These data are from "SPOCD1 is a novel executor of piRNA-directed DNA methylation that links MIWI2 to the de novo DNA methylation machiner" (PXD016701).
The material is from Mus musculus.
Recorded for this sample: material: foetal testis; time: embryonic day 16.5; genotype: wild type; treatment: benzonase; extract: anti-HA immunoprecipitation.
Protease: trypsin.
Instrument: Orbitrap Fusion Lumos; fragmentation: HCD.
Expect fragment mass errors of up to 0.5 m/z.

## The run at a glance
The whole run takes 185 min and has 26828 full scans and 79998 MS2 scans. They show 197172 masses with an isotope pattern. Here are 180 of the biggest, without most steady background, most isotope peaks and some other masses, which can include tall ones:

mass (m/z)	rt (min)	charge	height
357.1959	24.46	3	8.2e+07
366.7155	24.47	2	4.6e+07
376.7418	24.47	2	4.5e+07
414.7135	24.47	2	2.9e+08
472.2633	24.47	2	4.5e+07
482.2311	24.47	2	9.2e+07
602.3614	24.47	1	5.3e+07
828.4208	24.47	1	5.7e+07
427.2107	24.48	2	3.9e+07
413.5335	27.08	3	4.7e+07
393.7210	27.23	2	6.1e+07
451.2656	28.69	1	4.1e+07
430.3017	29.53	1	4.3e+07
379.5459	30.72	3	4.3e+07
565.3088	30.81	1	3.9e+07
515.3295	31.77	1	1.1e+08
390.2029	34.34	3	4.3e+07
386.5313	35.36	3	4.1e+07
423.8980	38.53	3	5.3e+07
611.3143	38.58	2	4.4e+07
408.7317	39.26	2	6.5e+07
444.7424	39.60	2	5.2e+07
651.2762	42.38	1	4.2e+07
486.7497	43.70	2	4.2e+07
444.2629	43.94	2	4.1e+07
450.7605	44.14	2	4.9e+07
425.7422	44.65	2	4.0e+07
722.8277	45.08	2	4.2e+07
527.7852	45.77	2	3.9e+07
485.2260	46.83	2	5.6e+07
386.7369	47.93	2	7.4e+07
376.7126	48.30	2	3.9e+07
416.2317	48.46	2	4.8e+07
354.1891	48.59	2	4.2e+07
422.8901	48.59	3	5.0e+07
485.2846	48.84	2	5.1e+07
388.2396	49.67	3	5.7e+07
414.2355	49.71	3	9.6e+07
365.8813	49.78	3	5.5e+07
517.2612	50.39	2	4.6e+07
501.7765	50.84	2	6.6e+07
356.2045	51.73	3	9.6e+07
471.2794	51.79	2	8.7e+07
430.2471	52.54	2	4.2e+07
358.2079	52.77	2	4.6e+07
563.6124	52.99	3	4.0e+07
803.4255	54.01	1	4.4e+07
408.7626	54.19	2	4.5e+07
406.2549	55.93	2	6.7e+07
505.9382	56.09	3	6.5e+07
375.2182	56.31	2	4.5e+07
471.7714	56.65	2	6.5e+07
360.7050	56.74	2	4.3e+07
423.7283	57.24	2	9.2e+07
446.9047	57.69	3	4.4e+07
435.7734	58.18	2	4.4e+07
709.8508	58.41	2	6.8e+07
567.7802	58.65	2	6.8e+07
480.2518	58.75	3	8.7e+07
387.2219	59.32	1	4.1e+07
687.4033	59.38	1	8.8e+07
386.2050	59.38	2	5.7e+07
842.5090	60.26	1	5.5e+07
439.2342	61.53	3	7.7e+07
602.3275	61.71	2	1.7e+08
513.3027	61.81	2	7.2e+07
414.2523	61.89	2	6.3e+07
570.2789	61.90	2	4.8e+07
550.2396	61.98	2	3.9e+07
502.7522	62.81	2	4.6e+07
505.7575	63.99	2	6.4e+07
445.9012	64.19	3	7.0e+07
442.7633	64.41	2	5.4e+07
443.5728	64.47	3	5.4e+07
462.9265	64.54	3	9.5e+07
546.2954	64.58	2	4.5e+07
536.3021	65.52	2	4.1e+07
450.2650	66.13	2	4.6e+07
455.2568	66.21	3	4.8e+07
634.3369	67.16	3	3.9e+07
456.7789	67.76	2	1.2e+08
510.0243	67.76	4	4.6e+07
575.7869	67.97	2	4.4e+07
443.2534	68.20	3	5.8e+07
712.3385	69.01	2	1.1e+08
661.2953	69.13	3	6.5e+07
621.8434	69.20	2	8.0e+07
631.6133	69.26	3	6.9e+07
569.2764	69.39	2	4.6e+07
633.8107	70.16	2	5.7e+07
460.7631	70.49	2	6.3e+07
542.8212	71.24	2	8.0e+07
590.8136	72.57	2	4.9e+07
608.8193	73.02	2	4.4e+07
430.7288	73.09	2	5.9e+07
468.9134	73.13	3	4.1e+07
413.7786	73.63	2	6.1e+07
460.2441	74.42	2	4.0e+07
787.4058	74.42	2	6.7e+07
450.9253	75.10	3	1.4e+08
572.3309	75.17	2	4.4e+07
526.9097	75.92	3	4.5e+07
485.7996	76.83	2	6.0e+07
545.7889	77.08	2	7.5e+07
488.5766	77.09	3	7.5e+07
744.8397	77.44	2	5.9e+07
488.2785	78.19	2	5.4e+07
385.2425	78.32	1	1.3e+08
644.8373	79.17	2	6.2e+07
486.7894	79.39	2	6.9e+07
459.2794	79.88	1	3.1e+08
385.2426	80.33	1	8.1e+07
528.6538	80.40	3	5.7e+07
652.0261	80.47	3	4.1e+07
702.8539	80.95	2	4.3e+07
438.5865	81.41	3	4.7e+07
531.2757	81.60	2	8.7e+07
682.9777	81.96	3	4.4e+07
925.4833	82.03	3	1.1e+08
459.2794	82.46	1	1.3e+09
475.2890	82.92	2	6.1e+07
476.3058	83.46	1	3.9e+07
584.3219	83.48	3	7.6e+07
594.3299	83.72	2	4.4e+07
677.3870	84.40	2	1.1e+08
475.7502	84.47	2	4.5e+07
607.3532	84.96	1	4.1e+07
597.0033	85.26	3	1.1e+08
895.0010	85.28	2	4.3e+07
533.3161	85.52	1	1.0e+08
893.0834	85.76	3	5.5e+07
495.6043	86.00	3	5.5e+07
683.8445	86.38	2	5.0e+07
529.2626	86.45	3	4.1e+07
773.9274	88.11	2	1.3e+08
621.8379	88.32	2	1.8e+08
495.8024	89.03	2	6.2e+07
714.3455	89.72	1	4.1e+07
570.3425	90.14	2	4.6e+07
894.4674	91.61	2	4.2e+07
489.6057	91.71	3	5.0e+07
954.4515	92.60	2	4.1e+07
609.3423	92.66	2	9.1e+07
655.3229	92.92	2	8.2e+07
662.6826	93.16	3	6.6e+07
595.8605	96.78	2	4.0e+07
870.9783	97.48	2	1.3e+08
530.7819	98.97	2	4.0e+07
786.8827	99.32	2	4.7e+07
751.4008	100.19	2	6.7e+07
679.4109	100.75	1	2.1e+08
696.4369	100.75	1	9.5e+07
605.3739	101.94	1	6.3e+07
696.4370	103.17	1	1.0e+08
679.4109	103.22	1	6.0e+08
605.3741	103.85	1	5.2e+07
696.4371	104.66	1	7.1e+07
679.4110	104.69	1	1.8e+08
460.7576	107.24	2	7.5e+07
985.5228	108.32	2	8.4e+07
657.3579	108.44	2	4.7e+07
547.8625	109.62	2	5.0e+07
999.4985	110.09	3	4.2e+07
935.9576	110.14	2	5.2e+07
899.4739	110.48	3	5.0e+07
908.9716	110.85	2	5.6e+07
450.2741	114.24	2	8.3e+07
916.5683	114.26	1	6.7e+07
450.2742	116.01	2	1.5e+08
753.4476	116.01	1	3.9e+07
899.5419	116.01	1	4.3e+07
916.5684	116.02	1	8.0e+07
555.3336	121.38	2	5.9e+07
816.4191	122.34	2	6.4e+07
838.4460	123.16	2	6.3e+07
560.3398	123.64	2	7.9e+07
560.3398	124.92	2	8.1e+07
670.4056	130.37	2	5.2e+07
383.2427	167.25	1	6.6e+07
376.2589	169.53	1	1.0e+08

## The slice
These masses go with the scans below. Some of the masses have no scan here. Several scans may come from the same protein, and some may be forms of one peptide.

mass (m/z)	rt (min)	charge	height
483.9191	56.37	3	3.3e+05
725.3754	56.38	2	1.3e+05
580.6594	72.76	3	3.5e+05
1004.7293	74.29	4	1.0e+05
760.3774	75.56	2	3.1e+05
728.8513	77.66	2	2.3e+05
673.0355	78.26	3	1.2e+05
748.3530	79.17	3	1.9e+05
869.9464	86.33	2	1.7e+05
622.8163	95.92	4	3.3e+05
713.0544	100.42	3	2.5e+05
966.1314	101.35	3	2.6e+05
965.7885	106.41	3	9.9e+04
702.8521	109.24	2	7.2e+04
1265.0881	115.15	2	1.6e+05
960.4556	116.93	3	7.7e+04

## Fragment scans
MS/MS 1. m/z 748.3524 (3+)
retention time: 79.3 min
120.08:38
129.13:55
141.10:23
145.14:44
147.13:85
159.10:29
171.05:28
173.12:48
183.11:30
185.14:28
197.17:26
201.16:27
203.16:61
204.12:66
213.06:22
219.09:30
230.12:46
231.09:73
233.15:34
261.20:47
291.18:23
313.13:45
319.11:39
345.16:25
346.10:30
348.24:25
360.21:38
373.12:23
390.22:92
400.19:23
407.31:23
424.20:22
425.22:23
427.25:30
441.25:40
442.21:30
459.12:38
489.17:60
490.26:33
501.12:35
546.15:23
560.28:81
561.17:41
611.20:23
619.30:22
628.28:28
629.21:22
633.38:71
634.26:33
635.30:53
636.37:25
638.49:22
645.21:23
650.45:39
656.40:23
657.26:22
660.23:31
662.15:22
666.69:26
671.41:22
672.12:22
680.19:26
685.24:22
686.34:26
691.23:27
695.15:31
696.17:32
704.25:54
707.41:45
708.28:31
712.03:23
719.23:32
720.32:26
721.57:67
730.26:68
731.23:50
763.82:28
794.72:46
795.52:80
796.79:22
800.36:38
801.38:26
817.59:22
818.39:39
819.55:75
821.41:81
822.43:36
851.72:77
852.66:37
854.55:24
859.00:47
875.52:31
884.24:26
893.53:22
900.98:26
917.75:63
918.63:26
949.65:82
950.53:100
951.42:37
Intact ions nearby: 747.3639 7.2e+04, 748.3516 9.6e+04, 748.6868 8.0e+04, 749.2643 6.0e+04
First choice: TAGTQPYVGTDTTENFAVAN[Deamidated]GK
Reliability: 0.99
Runners-up: none close
From: Ubiquitin carboxyl-terminal hydrolase 10 (Usp10, P52479)
Marked peaks: 950.53 [y9+] | 390.22 [y4+] | 147.13 [y1+] | 560.28 [y6+] | 821.41 [y8+] | 204.12 [y2+] | 489.17 [y5+] | 129.13 [y1-H2O+] | 173.12 [b2+] | 230.12 [b3+] | 707.41 [y7+] | 145.14 [a2+] | 319.11 [y3+] | 818.39 [b8+] | 120.08 [imm F] | 951.42 [y9+ isotope] | 822.43 [y8+ isotope] | 875.52 [b9+] | 712.03 [b14++] | 638.49 [b13-H2O++]

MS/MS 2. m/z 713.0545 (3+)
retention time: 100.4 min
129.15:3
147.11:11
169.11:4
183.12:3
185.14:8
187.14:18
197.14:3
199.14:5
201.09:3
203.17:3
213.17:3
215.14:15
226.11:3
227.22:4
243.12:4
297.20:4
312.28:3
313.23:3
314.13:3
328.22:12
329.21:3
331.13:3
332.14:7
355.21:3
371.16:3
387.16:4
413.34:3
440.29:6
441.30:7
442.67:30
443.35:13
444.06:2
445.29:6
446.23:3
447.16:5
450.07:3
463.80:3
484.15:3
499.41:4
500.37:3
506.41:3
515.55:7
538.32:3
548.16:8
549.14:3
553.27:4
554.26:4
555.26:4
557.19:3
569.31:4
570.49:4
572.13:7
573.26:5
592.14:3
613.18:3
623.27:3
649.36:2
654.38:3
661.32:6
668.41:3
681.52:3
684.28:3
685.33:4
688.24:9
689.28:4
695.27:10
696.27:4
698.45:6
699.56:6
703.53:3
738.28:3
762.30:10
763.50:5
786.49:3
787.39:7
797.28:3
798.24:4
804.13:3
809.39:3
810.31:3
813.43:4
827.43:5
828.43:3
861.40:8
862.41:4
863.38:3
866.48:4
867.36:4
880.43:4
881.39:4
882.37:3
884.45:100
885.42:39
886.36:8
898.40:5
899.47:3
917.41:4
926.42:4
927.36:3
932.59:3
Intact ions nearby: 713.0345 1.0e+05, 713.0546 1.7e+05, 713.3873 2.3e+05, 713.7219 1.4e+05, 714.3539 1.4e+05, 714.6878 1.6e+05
First choice: TILLQEEANQIPVDQLGQK
Reliability: 0.99
Runners-up: none close
From: Ubiquitin carboxyl-terminal hydrolase 40 (Usp40, Q8BWR4)
Marked peaks: 884.45 [y8+] | 885.42 [y8+ isotope] | 442.67 [y8++] | 187.14 [a2+] | 215.14 [b2+] | 328.22 [b3+] | 147.11 [y1+] | 688.24 [y6+] | 441.30 [b4+] | 332.14 [y3+] | 787.39 [y7+] | 698.45 [b6+] | 445.29 [y4+] | 827.43 [b7+] | 898.40 [b8+] | 569.31 [b5+] | 689.28 [y6+ isotope] | 866.48 [y8-H2O+] | 828.43 [b7+ isotope] | 899.47 [b8+ isotope] | 197.14 [b2-H2O+]

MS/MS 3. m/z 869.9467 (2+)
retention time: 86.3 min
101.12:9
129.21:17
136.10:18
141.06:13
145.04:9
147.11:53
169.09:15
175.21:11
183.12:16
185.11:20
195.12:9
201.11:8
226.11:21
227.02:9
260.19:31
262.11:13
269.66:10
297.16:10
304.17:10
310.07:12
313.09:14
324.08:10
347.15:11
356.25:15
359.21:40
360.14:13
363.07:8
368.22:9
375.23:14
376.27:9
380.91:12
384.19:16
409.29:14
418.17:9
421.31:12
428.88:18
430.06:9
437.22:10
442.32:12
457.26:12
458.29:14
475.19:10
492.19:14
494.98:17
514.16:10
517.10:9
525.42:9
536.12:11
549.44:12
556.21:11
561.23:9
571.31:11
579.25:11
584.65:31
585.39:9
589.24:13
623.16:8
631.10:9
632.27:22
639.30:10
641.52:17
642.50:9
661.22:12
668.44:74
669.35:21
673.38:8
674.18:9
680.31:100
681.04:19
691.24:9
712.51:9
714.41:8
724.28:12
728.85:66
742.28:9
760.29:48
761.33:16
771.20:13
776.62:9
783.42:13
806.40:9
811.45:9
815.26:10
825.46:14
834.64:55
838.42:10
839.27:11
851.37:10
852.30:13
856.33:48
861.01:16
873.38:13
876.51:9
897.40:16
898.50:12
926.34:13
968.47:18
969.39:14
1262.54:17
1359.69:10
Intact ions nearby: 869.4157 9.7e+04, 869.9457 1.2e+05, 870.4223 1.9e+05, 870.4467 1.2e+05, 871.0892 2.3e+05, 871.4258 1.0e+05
First choice: APQSEEEANDPLVVLK
Reliability: 0.99
Runners-up: none close
From: Ubiquitin carboxyl-terminal hydrolase 40 (Usp40, Q8BWR4)
Marked peaks: 668.44 [y6+] | 834.64 [y15++] | 147.11 [y1+] | 359.21 [y3+] | 260.19 [y2+] | 669.35 [y6+ isotope] | 968.47 [y9+] | 384.19 [b4+] | 861.01 [prec-H2O++] | 897.40 [y8+] | 169.09 [b2+] | 356.25 [a4+] | 458.29 [y4+] | 141.06 [a2+] | 771.20 [b7+] | 783.42 [y7+] | 360.14 [y3+ isotope] | 549.44 [y10++] | 571.31 [y5+] | 297.16 [b3+]

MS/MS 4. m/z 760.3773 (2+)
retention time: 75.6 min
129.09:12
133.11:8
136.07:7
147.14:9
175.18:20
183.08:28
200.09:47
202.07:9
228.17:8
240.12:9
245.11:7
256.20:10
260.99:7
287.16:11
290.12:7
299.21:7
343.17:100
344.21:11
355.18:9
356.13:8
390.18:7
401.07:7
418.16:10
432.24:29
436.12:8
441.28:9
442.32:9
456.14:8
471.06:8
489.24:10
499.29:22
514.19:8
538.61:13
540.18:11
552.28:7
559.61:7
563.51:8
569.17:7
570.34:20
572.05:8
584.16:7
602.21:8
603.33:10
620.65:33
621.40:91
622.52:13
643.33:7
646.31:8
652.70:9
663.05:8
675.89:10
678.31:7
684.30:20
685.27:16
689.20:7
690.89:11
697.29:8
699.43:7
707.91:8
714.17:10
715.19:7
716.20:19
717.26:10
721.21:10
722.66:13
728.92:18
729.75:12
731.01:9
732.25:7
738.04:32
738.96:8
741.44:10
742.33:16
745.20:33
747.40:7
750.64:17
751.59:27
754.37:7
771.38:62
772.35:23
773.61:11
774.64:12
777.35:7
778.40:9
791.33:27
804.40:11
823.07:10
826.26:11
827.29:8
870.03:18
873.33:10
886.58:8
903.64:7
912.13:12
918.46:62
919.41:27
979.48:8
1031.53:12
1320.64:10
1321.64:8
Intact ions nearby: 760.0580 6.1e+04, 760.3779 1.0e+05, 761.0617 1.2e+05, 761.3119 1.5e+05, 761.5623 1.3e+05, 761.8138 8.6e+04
First choice: AQSSDLFSNAGVPAR
Reliability: 0.99
Runners-up: none close
From: Ubiquitin carboxyl-terminal hydrolase 40 (Usp40, Q8BWR4)
Marked peaks: 343.17 [y3+] | 918.46 [y9+] | 771.38 [y8+] | 200.09 [b2+] | 183.08 [b2-NH3+] | 919.41 [y9+ isotope] | 751.59 [prec-H2O++] | 772.35 [y8+ isotope] | 499.29 [y5+] | 175.18 [y1+] | 684.30 [y7+] | 570.34 [y6+] | 1031.53 [y10+] | 287.16 [b3+] | 1320.64 [y13+] | 489.24 [b5+] | 442.32 [y4+] | 1321.64 [y13+ isotope] | 602.21 [b6+] | 228.17 [y2-H2O+] | 754.37 [y8-NH3+] | 552.28 [y6-H2O+] | 584.16 [b6-H2O+]

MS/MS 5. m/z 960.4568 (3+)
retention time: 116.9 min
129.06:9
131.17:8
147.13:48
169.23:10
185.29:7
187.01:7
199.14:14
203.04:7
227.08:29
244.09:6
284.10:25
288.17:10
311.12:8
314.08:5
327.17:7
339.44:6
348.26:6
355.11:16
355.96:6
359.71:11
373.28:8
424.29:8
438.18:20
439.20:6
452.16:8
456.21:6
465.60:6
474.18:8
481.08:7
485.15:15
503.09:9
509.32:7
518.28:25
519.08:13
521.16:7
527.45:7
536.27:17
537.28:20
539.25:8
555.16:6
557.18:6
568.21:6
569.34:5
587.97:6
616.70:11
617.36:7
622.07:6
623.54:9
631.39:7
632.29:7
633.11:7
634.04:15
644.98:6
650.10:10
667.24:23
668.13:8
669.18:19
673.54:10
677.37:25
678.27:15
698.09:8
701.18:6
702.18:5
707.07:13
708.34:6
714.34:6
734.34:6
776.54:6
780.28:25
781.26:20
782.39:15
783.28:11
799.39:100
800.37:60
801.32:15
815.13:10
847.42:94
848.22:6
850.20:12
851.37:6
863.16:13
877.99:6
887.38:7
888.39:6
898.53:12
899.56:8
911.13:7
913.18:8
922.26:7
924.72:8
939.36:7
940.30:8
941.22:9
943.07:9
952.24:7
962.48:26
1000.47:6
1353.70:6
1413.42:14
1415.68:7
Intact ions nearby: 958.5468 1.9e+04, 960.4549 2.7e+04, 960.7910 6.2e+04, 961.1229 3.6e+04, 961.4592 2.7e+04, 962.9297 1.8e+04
First choice: [Gln->pyro-Glu]-QSLSHMLC[Carbamidomethyl]DDQDLPEGATVPALGLSNK
Reliability: 0.99
Runners-up: none close
From: Elongator complex protein 2 (Elp2, Q91WG4)
Marked peaks: 799.39 [y8+] | 800.37 [y8+ isotope] | 147.13 [y1+] | 518.28 [y5+] | 284.10 [a3+] | 677.37 [y14++] | 780.28 [b7+] | 667.24 [b6+] | 536.27 [b5+] | 199.14 [b2+] | 1413.42 [b12+] | 898.53 [y9+] | 650.10 [b11++ or b6-NH3+] | 129.06 [y1-H2O+] | 941.22 [b17++] | 940.30 [b8+] | 899.56 [y9+ isotope] | 131.17 [y2++] | 668.13 [b6+ isotope] | 913.18 [y18++] | 631.39 [y6+] | 348.26 [y3+] | 244.09 [y2-NH3+] | 1353.70 [y14+]

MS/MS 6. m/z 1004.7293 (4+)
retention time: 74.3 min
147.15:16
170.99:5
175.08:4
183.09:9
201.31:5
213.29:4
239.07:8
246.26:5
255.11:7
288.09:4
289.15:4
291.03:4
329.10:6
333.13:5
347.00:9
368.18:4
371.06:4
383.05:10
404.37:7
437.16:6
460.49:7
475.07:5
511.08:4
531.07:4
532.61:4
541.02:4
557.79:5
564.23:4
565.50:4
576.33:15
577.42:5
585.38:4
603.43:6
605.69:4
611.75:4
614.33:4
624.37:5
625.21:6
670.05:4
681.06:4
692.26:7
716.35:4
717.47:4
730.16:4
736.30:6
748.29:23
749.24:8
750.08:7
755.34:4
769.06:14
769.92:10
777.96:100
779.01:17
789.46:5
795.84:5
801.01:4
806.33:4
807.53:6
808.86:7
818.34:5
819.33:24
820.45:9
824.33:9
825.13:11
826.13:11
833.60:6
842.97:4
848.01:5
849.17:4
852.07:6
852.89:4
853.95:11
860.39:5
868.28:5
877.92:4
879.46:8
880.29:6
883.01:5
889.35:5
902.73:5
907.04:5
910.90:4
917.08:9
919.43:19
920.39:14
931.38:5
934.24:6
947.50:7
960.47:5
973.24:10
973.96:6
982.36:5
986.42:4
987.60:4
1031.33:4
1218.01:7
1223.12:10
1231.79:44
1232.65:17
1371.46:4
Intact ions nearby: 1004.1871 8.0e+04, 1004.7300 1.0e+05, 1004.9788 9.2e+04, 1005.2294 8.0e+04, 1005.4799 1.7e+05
First choice: FREIQQELSSGRSEGQLN[Deamidated]GETNPPIEGNQAGDTAASAR
Reliability: 0.70
Runners-up: FREIQQELSSGRSEGQLNGETN[Deamidated]PPIEGNQAGDTAASAR [0.15]
From: Protein SON (Son, Q9QX47)
Marked peaks under the best match: 777.96 [y16++] | 1231.79 [b22++] | 819.33 [y9+] | 748.29 [y8+] | 576.33 [y6+] | 853.95 [b23+++] | 917.08 [b16++] | 820.45 [y9+ isotope] | 824.33 [b14++] | 749.24 [y8+ isotope] | 947.50 [y10+] | 931.38 [b7+] | 475.07 [y5+] | 246.26 [y2+] | 333.13 [y3+] | 577.42 [y6+ isotope] | 175.08 [y1+]

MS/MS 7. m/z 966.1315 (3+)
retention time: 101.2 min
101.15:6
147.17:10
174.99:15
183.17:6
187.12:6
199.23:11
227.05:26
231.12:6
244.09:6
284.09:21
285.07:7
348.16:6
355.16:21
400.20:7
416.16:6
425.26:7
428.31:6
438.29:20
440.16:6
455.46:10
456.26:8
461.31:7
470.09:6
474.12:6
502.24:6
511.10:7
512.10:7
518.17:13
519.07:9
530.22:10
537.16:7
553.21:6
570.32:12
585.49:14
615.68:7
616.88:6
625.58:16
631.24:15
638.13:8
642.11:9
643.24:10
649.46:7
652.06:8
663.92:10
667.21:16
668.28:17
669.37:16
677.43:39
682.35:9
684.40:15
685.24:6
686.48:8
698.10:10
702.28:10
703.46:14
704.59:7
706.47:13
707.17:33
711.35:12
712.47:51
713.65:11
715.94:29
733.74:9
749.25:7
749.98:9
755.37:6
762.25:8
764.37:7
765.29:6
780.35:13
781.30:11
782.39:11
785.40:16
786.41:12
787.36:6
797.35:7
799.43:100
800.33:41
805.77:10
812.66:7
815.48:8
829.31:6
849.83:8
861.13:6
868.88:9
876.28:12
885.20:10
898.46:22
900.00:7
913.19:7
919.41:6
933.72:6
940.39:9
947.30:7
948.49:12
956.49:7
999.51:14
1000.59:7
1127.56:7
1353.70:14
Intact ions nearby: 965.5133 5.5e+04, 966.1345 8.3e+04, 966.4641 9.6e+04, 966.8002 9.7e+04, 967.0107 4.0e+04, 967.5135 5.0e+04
Relative to scan 5, the neutral mass is about 17.02 Da heavier. Recurring here: scan 5's y1+, y3+, y5+, y6+, y8+, y9+, y14+ and y14++. Moved by the same mass: that scan's b5+ to 553.21, b7+ to 797.35.
First choice: QSLSHMLC[Carbamidomethyl]DDQDLPEGATVPALGLSNK
Reliability: 0.99
Runners-up: none close
From: Elongator complex protein 2 (Elp2, Q91WG4)
Marked peaks: 799.43 [y8+] | 800.33 [y8+ isotope] | 677.43 [y14++] | 715.94 [b12++] | 898.46 [y9+] | 668.28 [y14-H2O++] | 667.21 [b6-NH3+] | 684.40 [b6+ or y7-H2O+] | 631.24 [y6+] | 1353.70 [y14+] | 999.51 [y10+] | 780.35 [b7-NH3+] | 518.17 [y5+] | 876.28 [b15-H2O++] | 147.17 [y1+] | 885.20 [b15++] | 702.28 [y7+] | 940.39 [b17-H2O++ or b8-NH3+] | 733.74 [y15++] | 1127.56 [y12+] | 1000.59 [y10+ isotope] | 797.35 [b7+] | 400.20 [y8++] | 461.31 [y4+] | 244.09 [y2-NH3+] | 348.16 [y3+] | 553.21 [b5+] | 231.12 [y4++] | 416.16 [b4+]

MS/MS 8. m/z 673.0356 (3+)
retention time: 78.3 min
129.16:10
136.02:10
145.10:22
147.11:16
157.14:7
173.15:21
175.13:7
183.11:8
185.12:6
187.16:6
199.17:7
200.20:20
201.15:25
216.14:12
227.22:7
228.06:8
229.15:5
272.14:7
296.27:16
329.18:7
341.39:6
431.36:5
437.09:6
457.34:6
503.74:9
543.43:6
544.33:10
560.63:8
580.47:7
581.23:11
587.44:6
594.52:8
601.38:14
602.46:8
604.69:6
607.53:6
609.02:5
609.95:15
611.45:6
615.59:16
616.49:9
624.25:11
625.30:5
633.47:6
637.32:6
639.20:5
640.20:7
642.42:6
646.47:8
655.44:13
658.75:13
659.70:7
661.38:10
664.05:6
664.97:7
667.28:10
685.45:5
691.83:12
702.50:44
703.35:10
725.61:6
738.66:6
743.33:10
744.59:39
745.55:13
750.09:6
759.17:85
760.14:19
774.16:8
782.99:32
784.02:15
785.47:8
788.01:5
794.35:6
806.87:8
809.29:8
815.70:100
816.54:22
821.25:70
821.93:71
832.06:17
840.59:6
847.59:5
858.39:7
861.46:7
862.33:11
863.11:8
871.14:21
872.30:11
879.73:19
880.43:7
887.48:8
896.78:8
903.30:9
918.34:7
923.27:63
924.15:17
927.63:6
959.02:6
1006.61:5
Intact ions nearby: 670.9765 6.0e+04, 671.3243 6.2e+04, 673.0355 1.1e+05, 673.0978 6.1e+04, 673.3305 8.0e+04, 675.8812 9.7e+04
First choice: TASQLLSDLTDKEALKQR
Reliability: 0.99
Runners-up: none close
From: DNA repair protein RAD50 (Rad50, P70388)
Marked peaks: 815.70 [y14++] | 759.17 [y13++] | 923.27 [y16++] | 744.59 [y6+] | 145.10 [a2+] | 173.15 [b2+] | 879.73 [y15++] | 615.59 [y5+] | 601.38 [y10++] | 745.55 [y6+ isotope] | 667.28 [prec-H2O+++] | 544.33 [y4+ or y14+++] | 175.13 [y1+] | 431.36 [y3+]

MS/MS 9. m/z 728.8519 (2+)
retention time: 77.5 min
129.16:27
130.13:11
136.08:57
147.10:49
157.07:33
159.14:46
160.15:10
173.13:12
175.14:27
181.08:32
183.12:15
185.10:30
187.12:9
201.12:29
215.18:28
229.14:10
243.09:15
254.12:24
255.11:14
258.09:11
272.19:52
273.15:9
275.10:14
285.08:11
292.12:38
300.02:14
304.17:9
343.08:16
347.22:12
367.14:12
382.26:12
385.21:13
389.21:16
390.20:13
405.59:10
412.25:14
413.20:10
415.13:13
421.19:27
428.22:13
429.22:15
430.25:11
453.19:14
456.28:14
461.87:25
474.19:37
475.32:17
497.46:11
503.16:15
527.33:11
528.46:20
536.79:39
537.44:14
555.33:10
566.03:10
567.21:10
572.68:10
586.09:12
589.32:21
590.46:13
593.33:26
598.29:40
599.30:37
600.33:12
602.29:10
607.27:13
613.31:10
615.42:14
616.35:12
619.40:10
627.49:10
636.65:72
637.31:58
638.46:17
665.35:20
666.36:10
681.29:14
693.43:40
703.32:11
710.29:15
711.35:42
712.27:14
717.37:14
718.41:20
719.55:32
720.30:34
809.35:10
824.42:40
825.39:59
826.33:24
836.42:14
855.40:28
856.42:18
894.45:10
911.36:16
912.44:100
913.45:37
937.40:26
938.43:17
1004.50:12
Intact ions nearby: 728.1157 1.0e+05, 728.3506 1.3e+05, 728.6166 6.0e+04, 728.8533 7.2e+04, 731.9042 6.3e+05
First choice: ALSLC[Carbamidomethyl]GHEDWIR
Reliability: 0.99
Runners-up: none close
From: Elongator complex protein 2 (Elp2, Q91WG4)
Marked peaks: 912.44 [y7+] | 636.65 [y10++] | 272.19 [b3+] | 159.14 [imm W] | 693.43 [y11++] | 536.79 [y8++] | 474.19 [y3+] | 913.45 [y7+ isotope] | 720.30 [prec-H2O++] | 157.07 [a2+ or y1-H2O+] | 185.10 [b2+] | 855.40 [y6+] | 175.14 [y1+] | 254.12 [b3-H2O+] | 589.32 [y4+] | 718.41 [y5+] | 856.42 [y6+ isotope] | 456.28 [y3-H2O+] | 428.22 [y6++] | 385.21 [b4+] | 367.14 [b4-H2O+] | 527.33 [b5-H2O+] | 602.29 [b6+] | 894.45 [y7-H2O+]

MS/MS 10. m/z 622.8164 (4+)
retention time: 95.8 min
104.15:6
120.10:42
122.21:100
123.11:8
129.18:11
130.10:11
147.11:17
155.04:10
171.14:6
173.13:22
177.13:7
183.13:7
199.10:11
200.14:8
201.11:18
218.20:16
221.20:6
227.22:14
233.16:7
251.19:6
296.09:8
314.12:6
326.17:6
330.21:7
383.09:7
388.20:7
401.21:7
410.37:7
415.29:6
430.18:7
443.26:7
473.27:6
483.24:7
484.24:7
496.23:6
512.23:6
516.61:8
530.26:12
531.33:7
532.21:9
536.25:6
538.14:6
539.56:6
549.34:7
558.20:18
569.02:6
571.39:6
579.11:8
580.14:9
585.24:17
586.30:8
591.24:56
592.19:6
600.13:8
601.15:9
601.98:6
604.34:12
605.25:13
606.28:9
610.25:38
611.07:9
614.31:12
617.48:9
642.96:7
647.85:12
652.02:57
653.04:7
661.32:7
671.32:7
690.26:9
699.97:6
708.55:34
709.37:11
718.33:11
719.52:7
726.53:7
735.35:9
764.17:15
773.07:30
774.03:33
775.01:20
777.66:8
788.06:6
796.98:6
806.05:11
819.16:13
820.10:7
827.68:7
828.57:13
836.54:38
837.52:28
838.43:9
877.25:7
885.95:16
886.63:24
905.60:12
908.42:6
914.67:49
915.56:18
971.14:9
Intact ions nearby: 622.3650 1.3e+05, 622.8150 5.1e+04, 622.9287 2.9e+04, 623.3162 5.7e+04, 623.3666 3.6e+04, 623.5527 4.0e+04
First choice: EALFSLGPEELGSLEDKDKPDAK
Reliability: 0.99
Runners-up: none close
From: Ubiquitin carboxyl-terminal hydrolase 40 (Usp40, Q8BWR4)
Marked peaks: 652.02 [y12++] | 591.24 [y16+++] | 914.67 [y17++] | 120.10 [imm F] | 610.25 [y17+++] | 708.55 [y13++] | 773.07 [y14++] | 173.13 [a2+] | 201.11 [b2+] | 558.20 [y5+] | 147.11 [y1+] | 218.20 [y2+] | 885.95 [y16++] | 647.85 [y18+++] | 530.26 [b5-H2O+] | 130.10 [y1-NH3+] | 718.33 [b7+] | 129.18 [y1-H2O+] | 971.14 [y18++] | 296.09 [b3-H2O+] | 183.13 [b2-H2O+] | 661.32 [b6+] | 443.26 [b4-H2O+] | 430.18 [y4+] | 908.42 [b17++] | 314.12 [b3+]

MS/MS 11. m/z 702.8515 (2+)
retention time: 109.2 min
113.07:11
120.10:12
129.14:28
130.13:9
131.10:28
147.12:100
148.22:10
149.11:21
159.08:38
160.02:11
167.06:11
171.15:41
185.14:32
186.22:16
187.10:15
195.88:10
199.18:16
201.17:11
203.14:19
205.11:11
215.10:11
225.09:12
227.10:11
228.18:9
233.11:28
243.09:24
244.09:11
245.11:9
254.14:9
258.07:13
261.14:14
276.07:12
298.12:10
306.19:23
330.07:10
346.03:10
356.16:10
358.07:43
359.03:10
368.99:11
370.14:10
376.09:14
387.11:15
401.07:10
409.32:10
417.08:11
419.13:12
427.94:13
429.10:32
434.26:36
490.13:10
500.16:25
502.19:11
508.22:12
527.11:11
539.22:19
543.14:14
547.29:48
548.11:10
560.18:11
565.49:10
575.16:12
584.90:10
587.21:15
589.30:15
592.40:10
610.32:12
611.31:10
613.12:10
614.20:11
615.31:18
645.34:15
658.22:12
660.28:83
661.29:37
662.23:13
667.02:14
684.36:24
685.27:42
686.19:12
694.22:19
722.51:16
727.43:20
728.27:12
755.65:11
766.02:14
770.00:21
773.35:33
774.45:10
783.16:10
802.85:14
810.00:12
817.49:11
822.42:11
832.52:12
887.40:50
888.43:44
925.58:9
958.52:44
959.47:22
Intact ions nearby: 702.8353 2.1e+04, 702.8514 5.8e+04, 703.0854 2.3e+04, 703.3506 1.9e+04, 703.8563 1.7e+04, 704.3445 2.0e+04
First choice: EMDAANILLQMR
Reliability: 0.99
Runners-up: none close
From: Ubiquitin carboxyl-terminal hydrolase 40 (Usp40, Q8BWR4)
Marked peaks: 660.28 [y5+] | 887.40 [y7+] | 547.29 [y4+] | 958.52 [y8+] | 358.07 [b3-H2O+] | 661.29 [y5+ isotope] | 434.26 [y3+] | 773.35 [y6+] | 429.10 [b4-H2O+] | 233.11 [a2+] | 500.16 [b5-H2O+] | 243.09 [b2-H2O+] | 306.19 [y2+] | 959.47 [y8+ isotope] | 376.09 [b3+] | 261.14 [b2+] | 419.13 [a4+] | 614.20 [b6-H2O+] | 490.13 [a5+] | 774.45 [y6+ isotope] | 359.03 [b3-H2O+ isotope] | 548.11 [y4+ isotope]

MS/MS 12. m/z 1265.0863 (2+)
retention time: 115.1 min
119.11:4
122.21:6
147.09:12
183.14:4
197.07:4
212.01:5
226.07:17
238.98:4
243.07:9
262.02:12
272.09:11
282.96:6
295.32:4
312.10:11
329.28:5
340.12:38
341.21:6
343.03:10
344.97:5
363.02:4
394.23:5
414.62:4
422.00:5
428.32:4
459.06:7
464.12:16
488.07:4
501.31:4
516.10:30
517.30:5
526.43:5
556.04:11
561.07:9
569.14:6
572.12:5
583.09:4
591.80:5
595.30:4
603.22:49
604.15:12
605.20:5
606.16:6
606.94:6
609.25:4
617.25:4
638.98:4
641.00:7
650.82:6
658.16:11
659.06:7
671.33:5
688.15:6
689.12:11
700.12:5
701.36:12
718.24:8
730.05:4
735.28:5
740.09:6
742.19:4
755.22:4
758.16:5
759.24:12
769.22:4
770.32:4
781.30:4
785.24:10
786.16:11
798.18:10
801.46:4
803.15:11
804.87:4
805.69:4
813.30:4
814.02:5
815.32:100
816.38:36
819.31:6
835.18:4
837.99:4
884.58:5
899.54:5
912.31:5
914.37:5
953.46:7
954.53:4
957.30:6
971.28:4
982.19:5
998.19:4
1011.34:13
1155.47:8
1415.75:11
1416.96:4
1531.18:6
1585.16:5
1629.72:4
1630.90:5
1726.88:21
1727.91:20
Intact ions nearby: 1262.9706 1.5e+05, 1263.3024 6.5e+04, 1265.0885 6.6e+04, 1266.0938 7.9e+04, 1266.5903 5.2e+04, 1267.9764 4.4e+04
First choice: TC[Carbamidomethyl]DSPQNPVDFISGPVPDSPFPR
Reliability: 0.99
Runners-up: none close
From: Ubiquitin carboxyl-terminal hydrolase 10 (Usp10, P52479)
Marked peaks: 815.32 [y7+] | 603.22 [y5+] | 816.38 [y7+ isotope] | 516.10 [y4+] | 1726.88 [y16+] | 1727.91 [y16+ isotope] | 464.12 [b4+] | 1011.34 [y9+] | 262.02 [b2+] | 604.15 [y5+ isotope] | 701.36 [y6-NH3+] | 1415.75 [y13+] | 689.12 [b6+] | 803.15 [b7+] | 272.09 [y2+] | 786.16 [b7-NH3+] | 785.24 [b7-H2O+] | 798.18 [y7-NH3+] | 561.07 [b5+] | 1155.47 [y11+] | 718.24 [y6+] | 671.33 [b6-H2O+] | 982.19 [b9-NH3+] | 1630.90 [y15+ isotope] | 914.37 [y8+] | 971.28 [a9+] | 1629.72 [y15+]

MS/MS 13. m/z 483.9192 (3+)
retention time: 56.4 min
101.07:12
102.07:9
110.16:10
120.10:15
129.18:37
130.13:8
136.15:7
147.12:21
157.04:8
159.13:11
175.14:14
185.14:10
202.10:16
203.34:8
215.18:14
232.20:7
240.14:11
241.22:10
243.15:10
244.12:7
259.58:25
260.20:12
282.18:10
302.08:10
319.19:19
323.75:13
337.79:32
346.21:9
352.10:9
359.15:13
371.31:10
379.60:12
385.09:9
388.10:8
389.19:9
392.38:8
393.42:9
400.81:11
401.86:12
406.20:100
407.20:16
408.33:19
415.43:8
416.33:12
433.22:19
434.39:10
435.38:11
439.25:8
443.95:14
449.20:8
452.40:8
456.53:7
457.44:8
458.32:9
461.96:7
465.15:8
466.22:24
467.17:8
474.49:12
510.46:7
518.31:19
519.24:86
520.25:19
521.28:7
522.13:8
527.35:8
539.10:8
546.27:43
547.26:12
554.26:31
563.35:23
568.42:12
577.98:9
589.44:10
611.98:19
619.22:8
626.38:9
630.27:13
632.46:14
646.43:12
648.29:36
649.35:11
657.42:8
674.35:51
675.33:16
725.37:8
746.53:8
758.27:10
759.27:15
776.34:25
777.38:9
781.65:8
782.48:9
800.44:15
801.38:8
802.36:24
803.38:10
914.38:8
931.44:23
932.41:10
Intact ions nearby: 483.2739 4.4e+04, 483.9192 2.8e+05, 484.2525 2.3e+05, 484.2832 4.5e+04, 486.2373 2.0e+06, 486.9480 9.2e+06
First choice: FREIQQELSSGR
Reliability: 0.99
Runners-up: none close
From: Protein SON (Son, Q9QX47)
Marked peaks: 406.20 [y4+] | 519.24 [y5+] | 674.35 [b5+] | 546.27 [b4+] | 648.29 [y6+] | 337.79 [b5++] | 776.34 [y7+] | 466.22 [b7++] | 802.36 [b6+] | 931.44 [b7+] | 319.19 [y3+] | 433.22 [b3+] | 518.31 [a4+] | 520.25 [y5+ isotope] | 675.33 [b5+ isotope] | 407.20 [y4+ isotope] | 120.10 [imm F] | 175.14 [y1+] | 401.86 [b6++] | 547.26 [b4+ isotope] | 649.35 [y6+ isotope] | 803.38 [b6+ isotope] | 932.41 [b7+ isotope] | 302.08 [y3-NH3+] | 777.38 [y7+ isotope] | 389.19 [y4-NH3+ or y7++] | 157.04 [y1-H2O+] | 388.10 [y4-H2O+] | 232.20 [y2+]

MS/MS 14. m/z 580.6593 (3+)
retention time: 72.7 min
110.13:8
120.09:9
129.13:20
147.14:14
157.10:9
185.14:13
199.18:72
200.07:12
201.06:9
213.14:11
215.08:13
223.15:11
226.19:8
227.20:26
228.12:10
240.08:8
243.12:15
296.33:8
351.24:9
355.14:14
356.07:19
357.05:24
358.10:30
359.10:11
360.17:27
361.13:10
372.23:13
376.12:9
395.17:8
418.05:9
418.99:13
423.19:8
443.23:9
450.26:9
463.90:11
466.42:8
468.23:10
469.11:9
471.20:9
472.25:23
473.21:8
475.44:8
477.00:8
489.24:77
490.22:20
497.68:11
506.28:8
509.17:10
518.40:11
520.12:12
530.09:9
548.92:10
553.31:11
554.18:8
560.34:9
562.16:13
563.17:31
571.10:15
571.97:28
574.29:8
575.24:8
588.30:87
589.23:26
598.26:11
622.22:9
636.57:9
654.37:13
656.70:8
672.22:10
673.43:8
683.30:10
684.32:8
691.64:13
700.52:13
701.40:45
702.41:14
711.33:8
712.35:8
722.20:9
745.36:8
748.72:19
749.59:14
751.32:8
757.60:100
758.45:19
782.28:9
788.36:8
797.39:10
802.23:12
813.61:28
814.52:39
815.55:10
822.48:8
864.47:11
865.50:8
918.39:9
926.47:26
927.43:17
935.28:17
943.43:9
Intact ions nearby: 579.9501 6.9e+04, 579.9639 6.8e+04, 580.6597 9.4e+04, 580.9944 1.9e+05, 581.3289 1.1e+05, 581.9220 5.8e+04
First choice: LLNQEKAELLVEQGR
Reliability: 0.99
Runners-up: none close
From: DNA repair protein RAD50 (Rad50, P70388)
Marked peaks: 757.60 [y13++] | 588.30 [y5+] | 489.24 [y4+] | 199.18 [a2+] | 701.40 [y6+] | 814.52 [y7+] | 571.97 [y10++] | 360.17 [y3+] | 926.47 [b8+] | 227.20 [b2+] | 589.23 [y5+ isotope] | 472.25 [y8++ or y4-NH3+] | 490.22 [y4+ isotope] | 927.43 [b8+ isotope] | 702.41 [y6+ isotope] | 700.52 [y12++] | 215.08 [y2-NH3+] | 598.26 [b5+] | 815.55 [y7+ isotope] | 797.39 [b7+] | 471.20 [y4-H2O+] | 943.43 [y8+] | 157.10 [y1-H2O+] | 636.57 [y11++]

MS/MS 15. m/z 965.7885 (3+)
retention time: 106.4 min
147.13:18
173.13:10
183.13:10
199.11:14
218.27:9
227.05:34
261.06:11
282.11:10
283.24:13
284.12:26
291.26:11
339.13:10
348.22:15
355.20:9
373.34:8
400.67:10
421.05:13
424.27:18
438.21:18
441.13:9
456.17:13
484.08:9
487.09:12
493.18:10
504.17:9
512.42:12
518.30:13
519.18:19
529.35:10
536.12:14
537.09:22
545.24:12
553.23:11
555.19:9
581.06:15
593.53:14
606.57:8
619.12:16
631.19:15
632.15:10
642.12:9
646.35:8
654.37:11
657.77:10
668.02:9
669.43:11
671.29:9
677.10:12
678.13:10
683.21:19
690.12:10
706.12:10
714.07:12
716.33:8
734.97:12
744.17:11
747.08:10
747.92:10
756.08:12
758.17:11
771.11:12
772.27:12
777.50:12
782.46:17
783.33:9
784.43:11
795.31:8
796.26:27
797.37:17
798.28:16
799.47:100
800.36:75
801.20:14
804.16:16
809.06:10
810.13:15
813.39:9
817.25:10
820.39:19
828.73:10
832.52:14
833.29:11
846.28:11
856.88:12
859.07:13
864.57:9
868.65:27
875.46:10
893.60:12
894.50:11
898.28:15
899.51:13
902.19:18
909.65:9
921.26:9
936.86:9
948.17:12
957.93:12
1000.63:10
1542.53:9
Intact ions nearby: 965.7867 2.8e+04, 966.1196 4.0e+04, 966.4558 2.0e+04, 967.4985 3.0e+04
Against scan 5, this peptide measures about 16.00 Da heavier. The peaks in common include scan 5's b2+, y1+, y3+, y5+, y6+, y8+ and y9+. Shifted by that mass: that scan's b6+ to 683.21, b7+ to 796.26.
First choice: [Gln->pyro-Glu]-QSLSHM[Oxidation]LC[Carbamidomethyl]DDQDLPEGATVPALGLSNK
Reliability: 0.99
Runners-up: none close
From: Elongator complex protein 2 (Elp2, Q91WG4)
Marked peaks: 799.47 [y8+] | 796.26 [b7+] | 284.12 [a3+] | 683.21 [b6+] | 519.18 [b5-NH3+] | 820.39 [b14++] | 147.13 [y1+] | 782.46 [y8-NH3+ or y16-H2O++] | 797.37 [b7+ isotope] | 348.22 [y3+] | 631.19 [y6+] | 898.28 [y9+] | 536.12 [b5+ or b9++] | 199.11 [b2+] | 518.30 [y5+] | 261.06 [y2+] | 657.77 [b11++] | 1542.53 [b13+]

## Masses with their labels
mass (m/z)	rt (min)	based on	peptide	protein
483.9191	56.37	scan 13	FREIQQELSSGR	Son
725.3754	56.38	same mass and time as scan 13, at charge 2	FREIQQELSSGR	Son
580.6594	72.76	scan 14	LLNQEKAELLVEQGR	Rad50
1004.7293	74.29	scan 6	FREIQQELSSGRSEGQLN[Deamidated]GETNPPIEGNQAGDTAASAR (site uncertain)	Son
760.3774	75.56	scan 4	AQSSDLFSNAGVPAR	Usp40
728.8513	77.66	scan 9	ALSLC[Carbamidomethyl]GHEDWIR	Elp2
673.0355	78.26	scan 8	TASQLLSDLTDKEALKQR	Rad50
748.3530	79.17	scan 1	TAGTQPYVGTDTTENFAVAN[Deamidated]GK	Usp10
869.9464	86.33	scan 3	APQSEEEANDPLVVLK	Usp40
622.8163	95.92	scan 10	EALFSLGPEELGSLEDKDKPDAK	Usp40
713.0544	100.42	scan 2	TILLQEEANQIPVDQLGQK	Usp40
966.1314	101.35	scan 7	QSLSHMLC[Carbamidomethyl]DDQDLPEGATVPALGLSNK	Elp2
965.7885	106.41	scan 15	[Gln->pyro-Glu]-QSLSHM[Oxidation]LC[Carbamidomethyl]DDQDLPEGATVPALGLSNK	Elp2
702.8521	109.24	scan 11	EMDAANILLQMR	Usp40
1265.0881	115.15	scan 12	TC[Carbamidomethyl]DSPQNPVDFISGPVPDSPFPR	Usp10
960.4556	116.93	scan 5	[Gln->pyro-Glu]-QSLSHMLC[Carbamidomethyl]DDQDLPEGATVPALGLSNK	Elp2

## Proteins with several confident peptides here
- Scans 1 and 12: 2 peptides of Ubiquitin carboxyl-terminal hydrolase 10 (Usp10, P52479). These scans cover residues 205-227 and 260-281 of its 792 residues.
- Scans 2, 3, 4, 10 and 11: 5 peptides of Ubiquitin carboxyl-terminal hydrolase 40 (Usp40, Q8BWR4). These scans cover residues 67-89, 334-368, 505-516 and 1205-1219 of its 1235 residues.
- Scans 5, 7, 9 and 15: 2 peptides of Elongator complex protein 2 (Elp2, Q91WG4). These scans cover residues 200-211 and 482-508 of its 831 residues.
- Scans 6 and 13: 2 peptides of Protein SON (Son, Q9QX47). These scans cover residues 17-54 of its 2444 residues.
- Scans 8 and 14: 2 peptides of DNA repair protein RAD50 (Rad50, P70388). These scans cover residues 338-352 and 410-427 of its 1312 residues.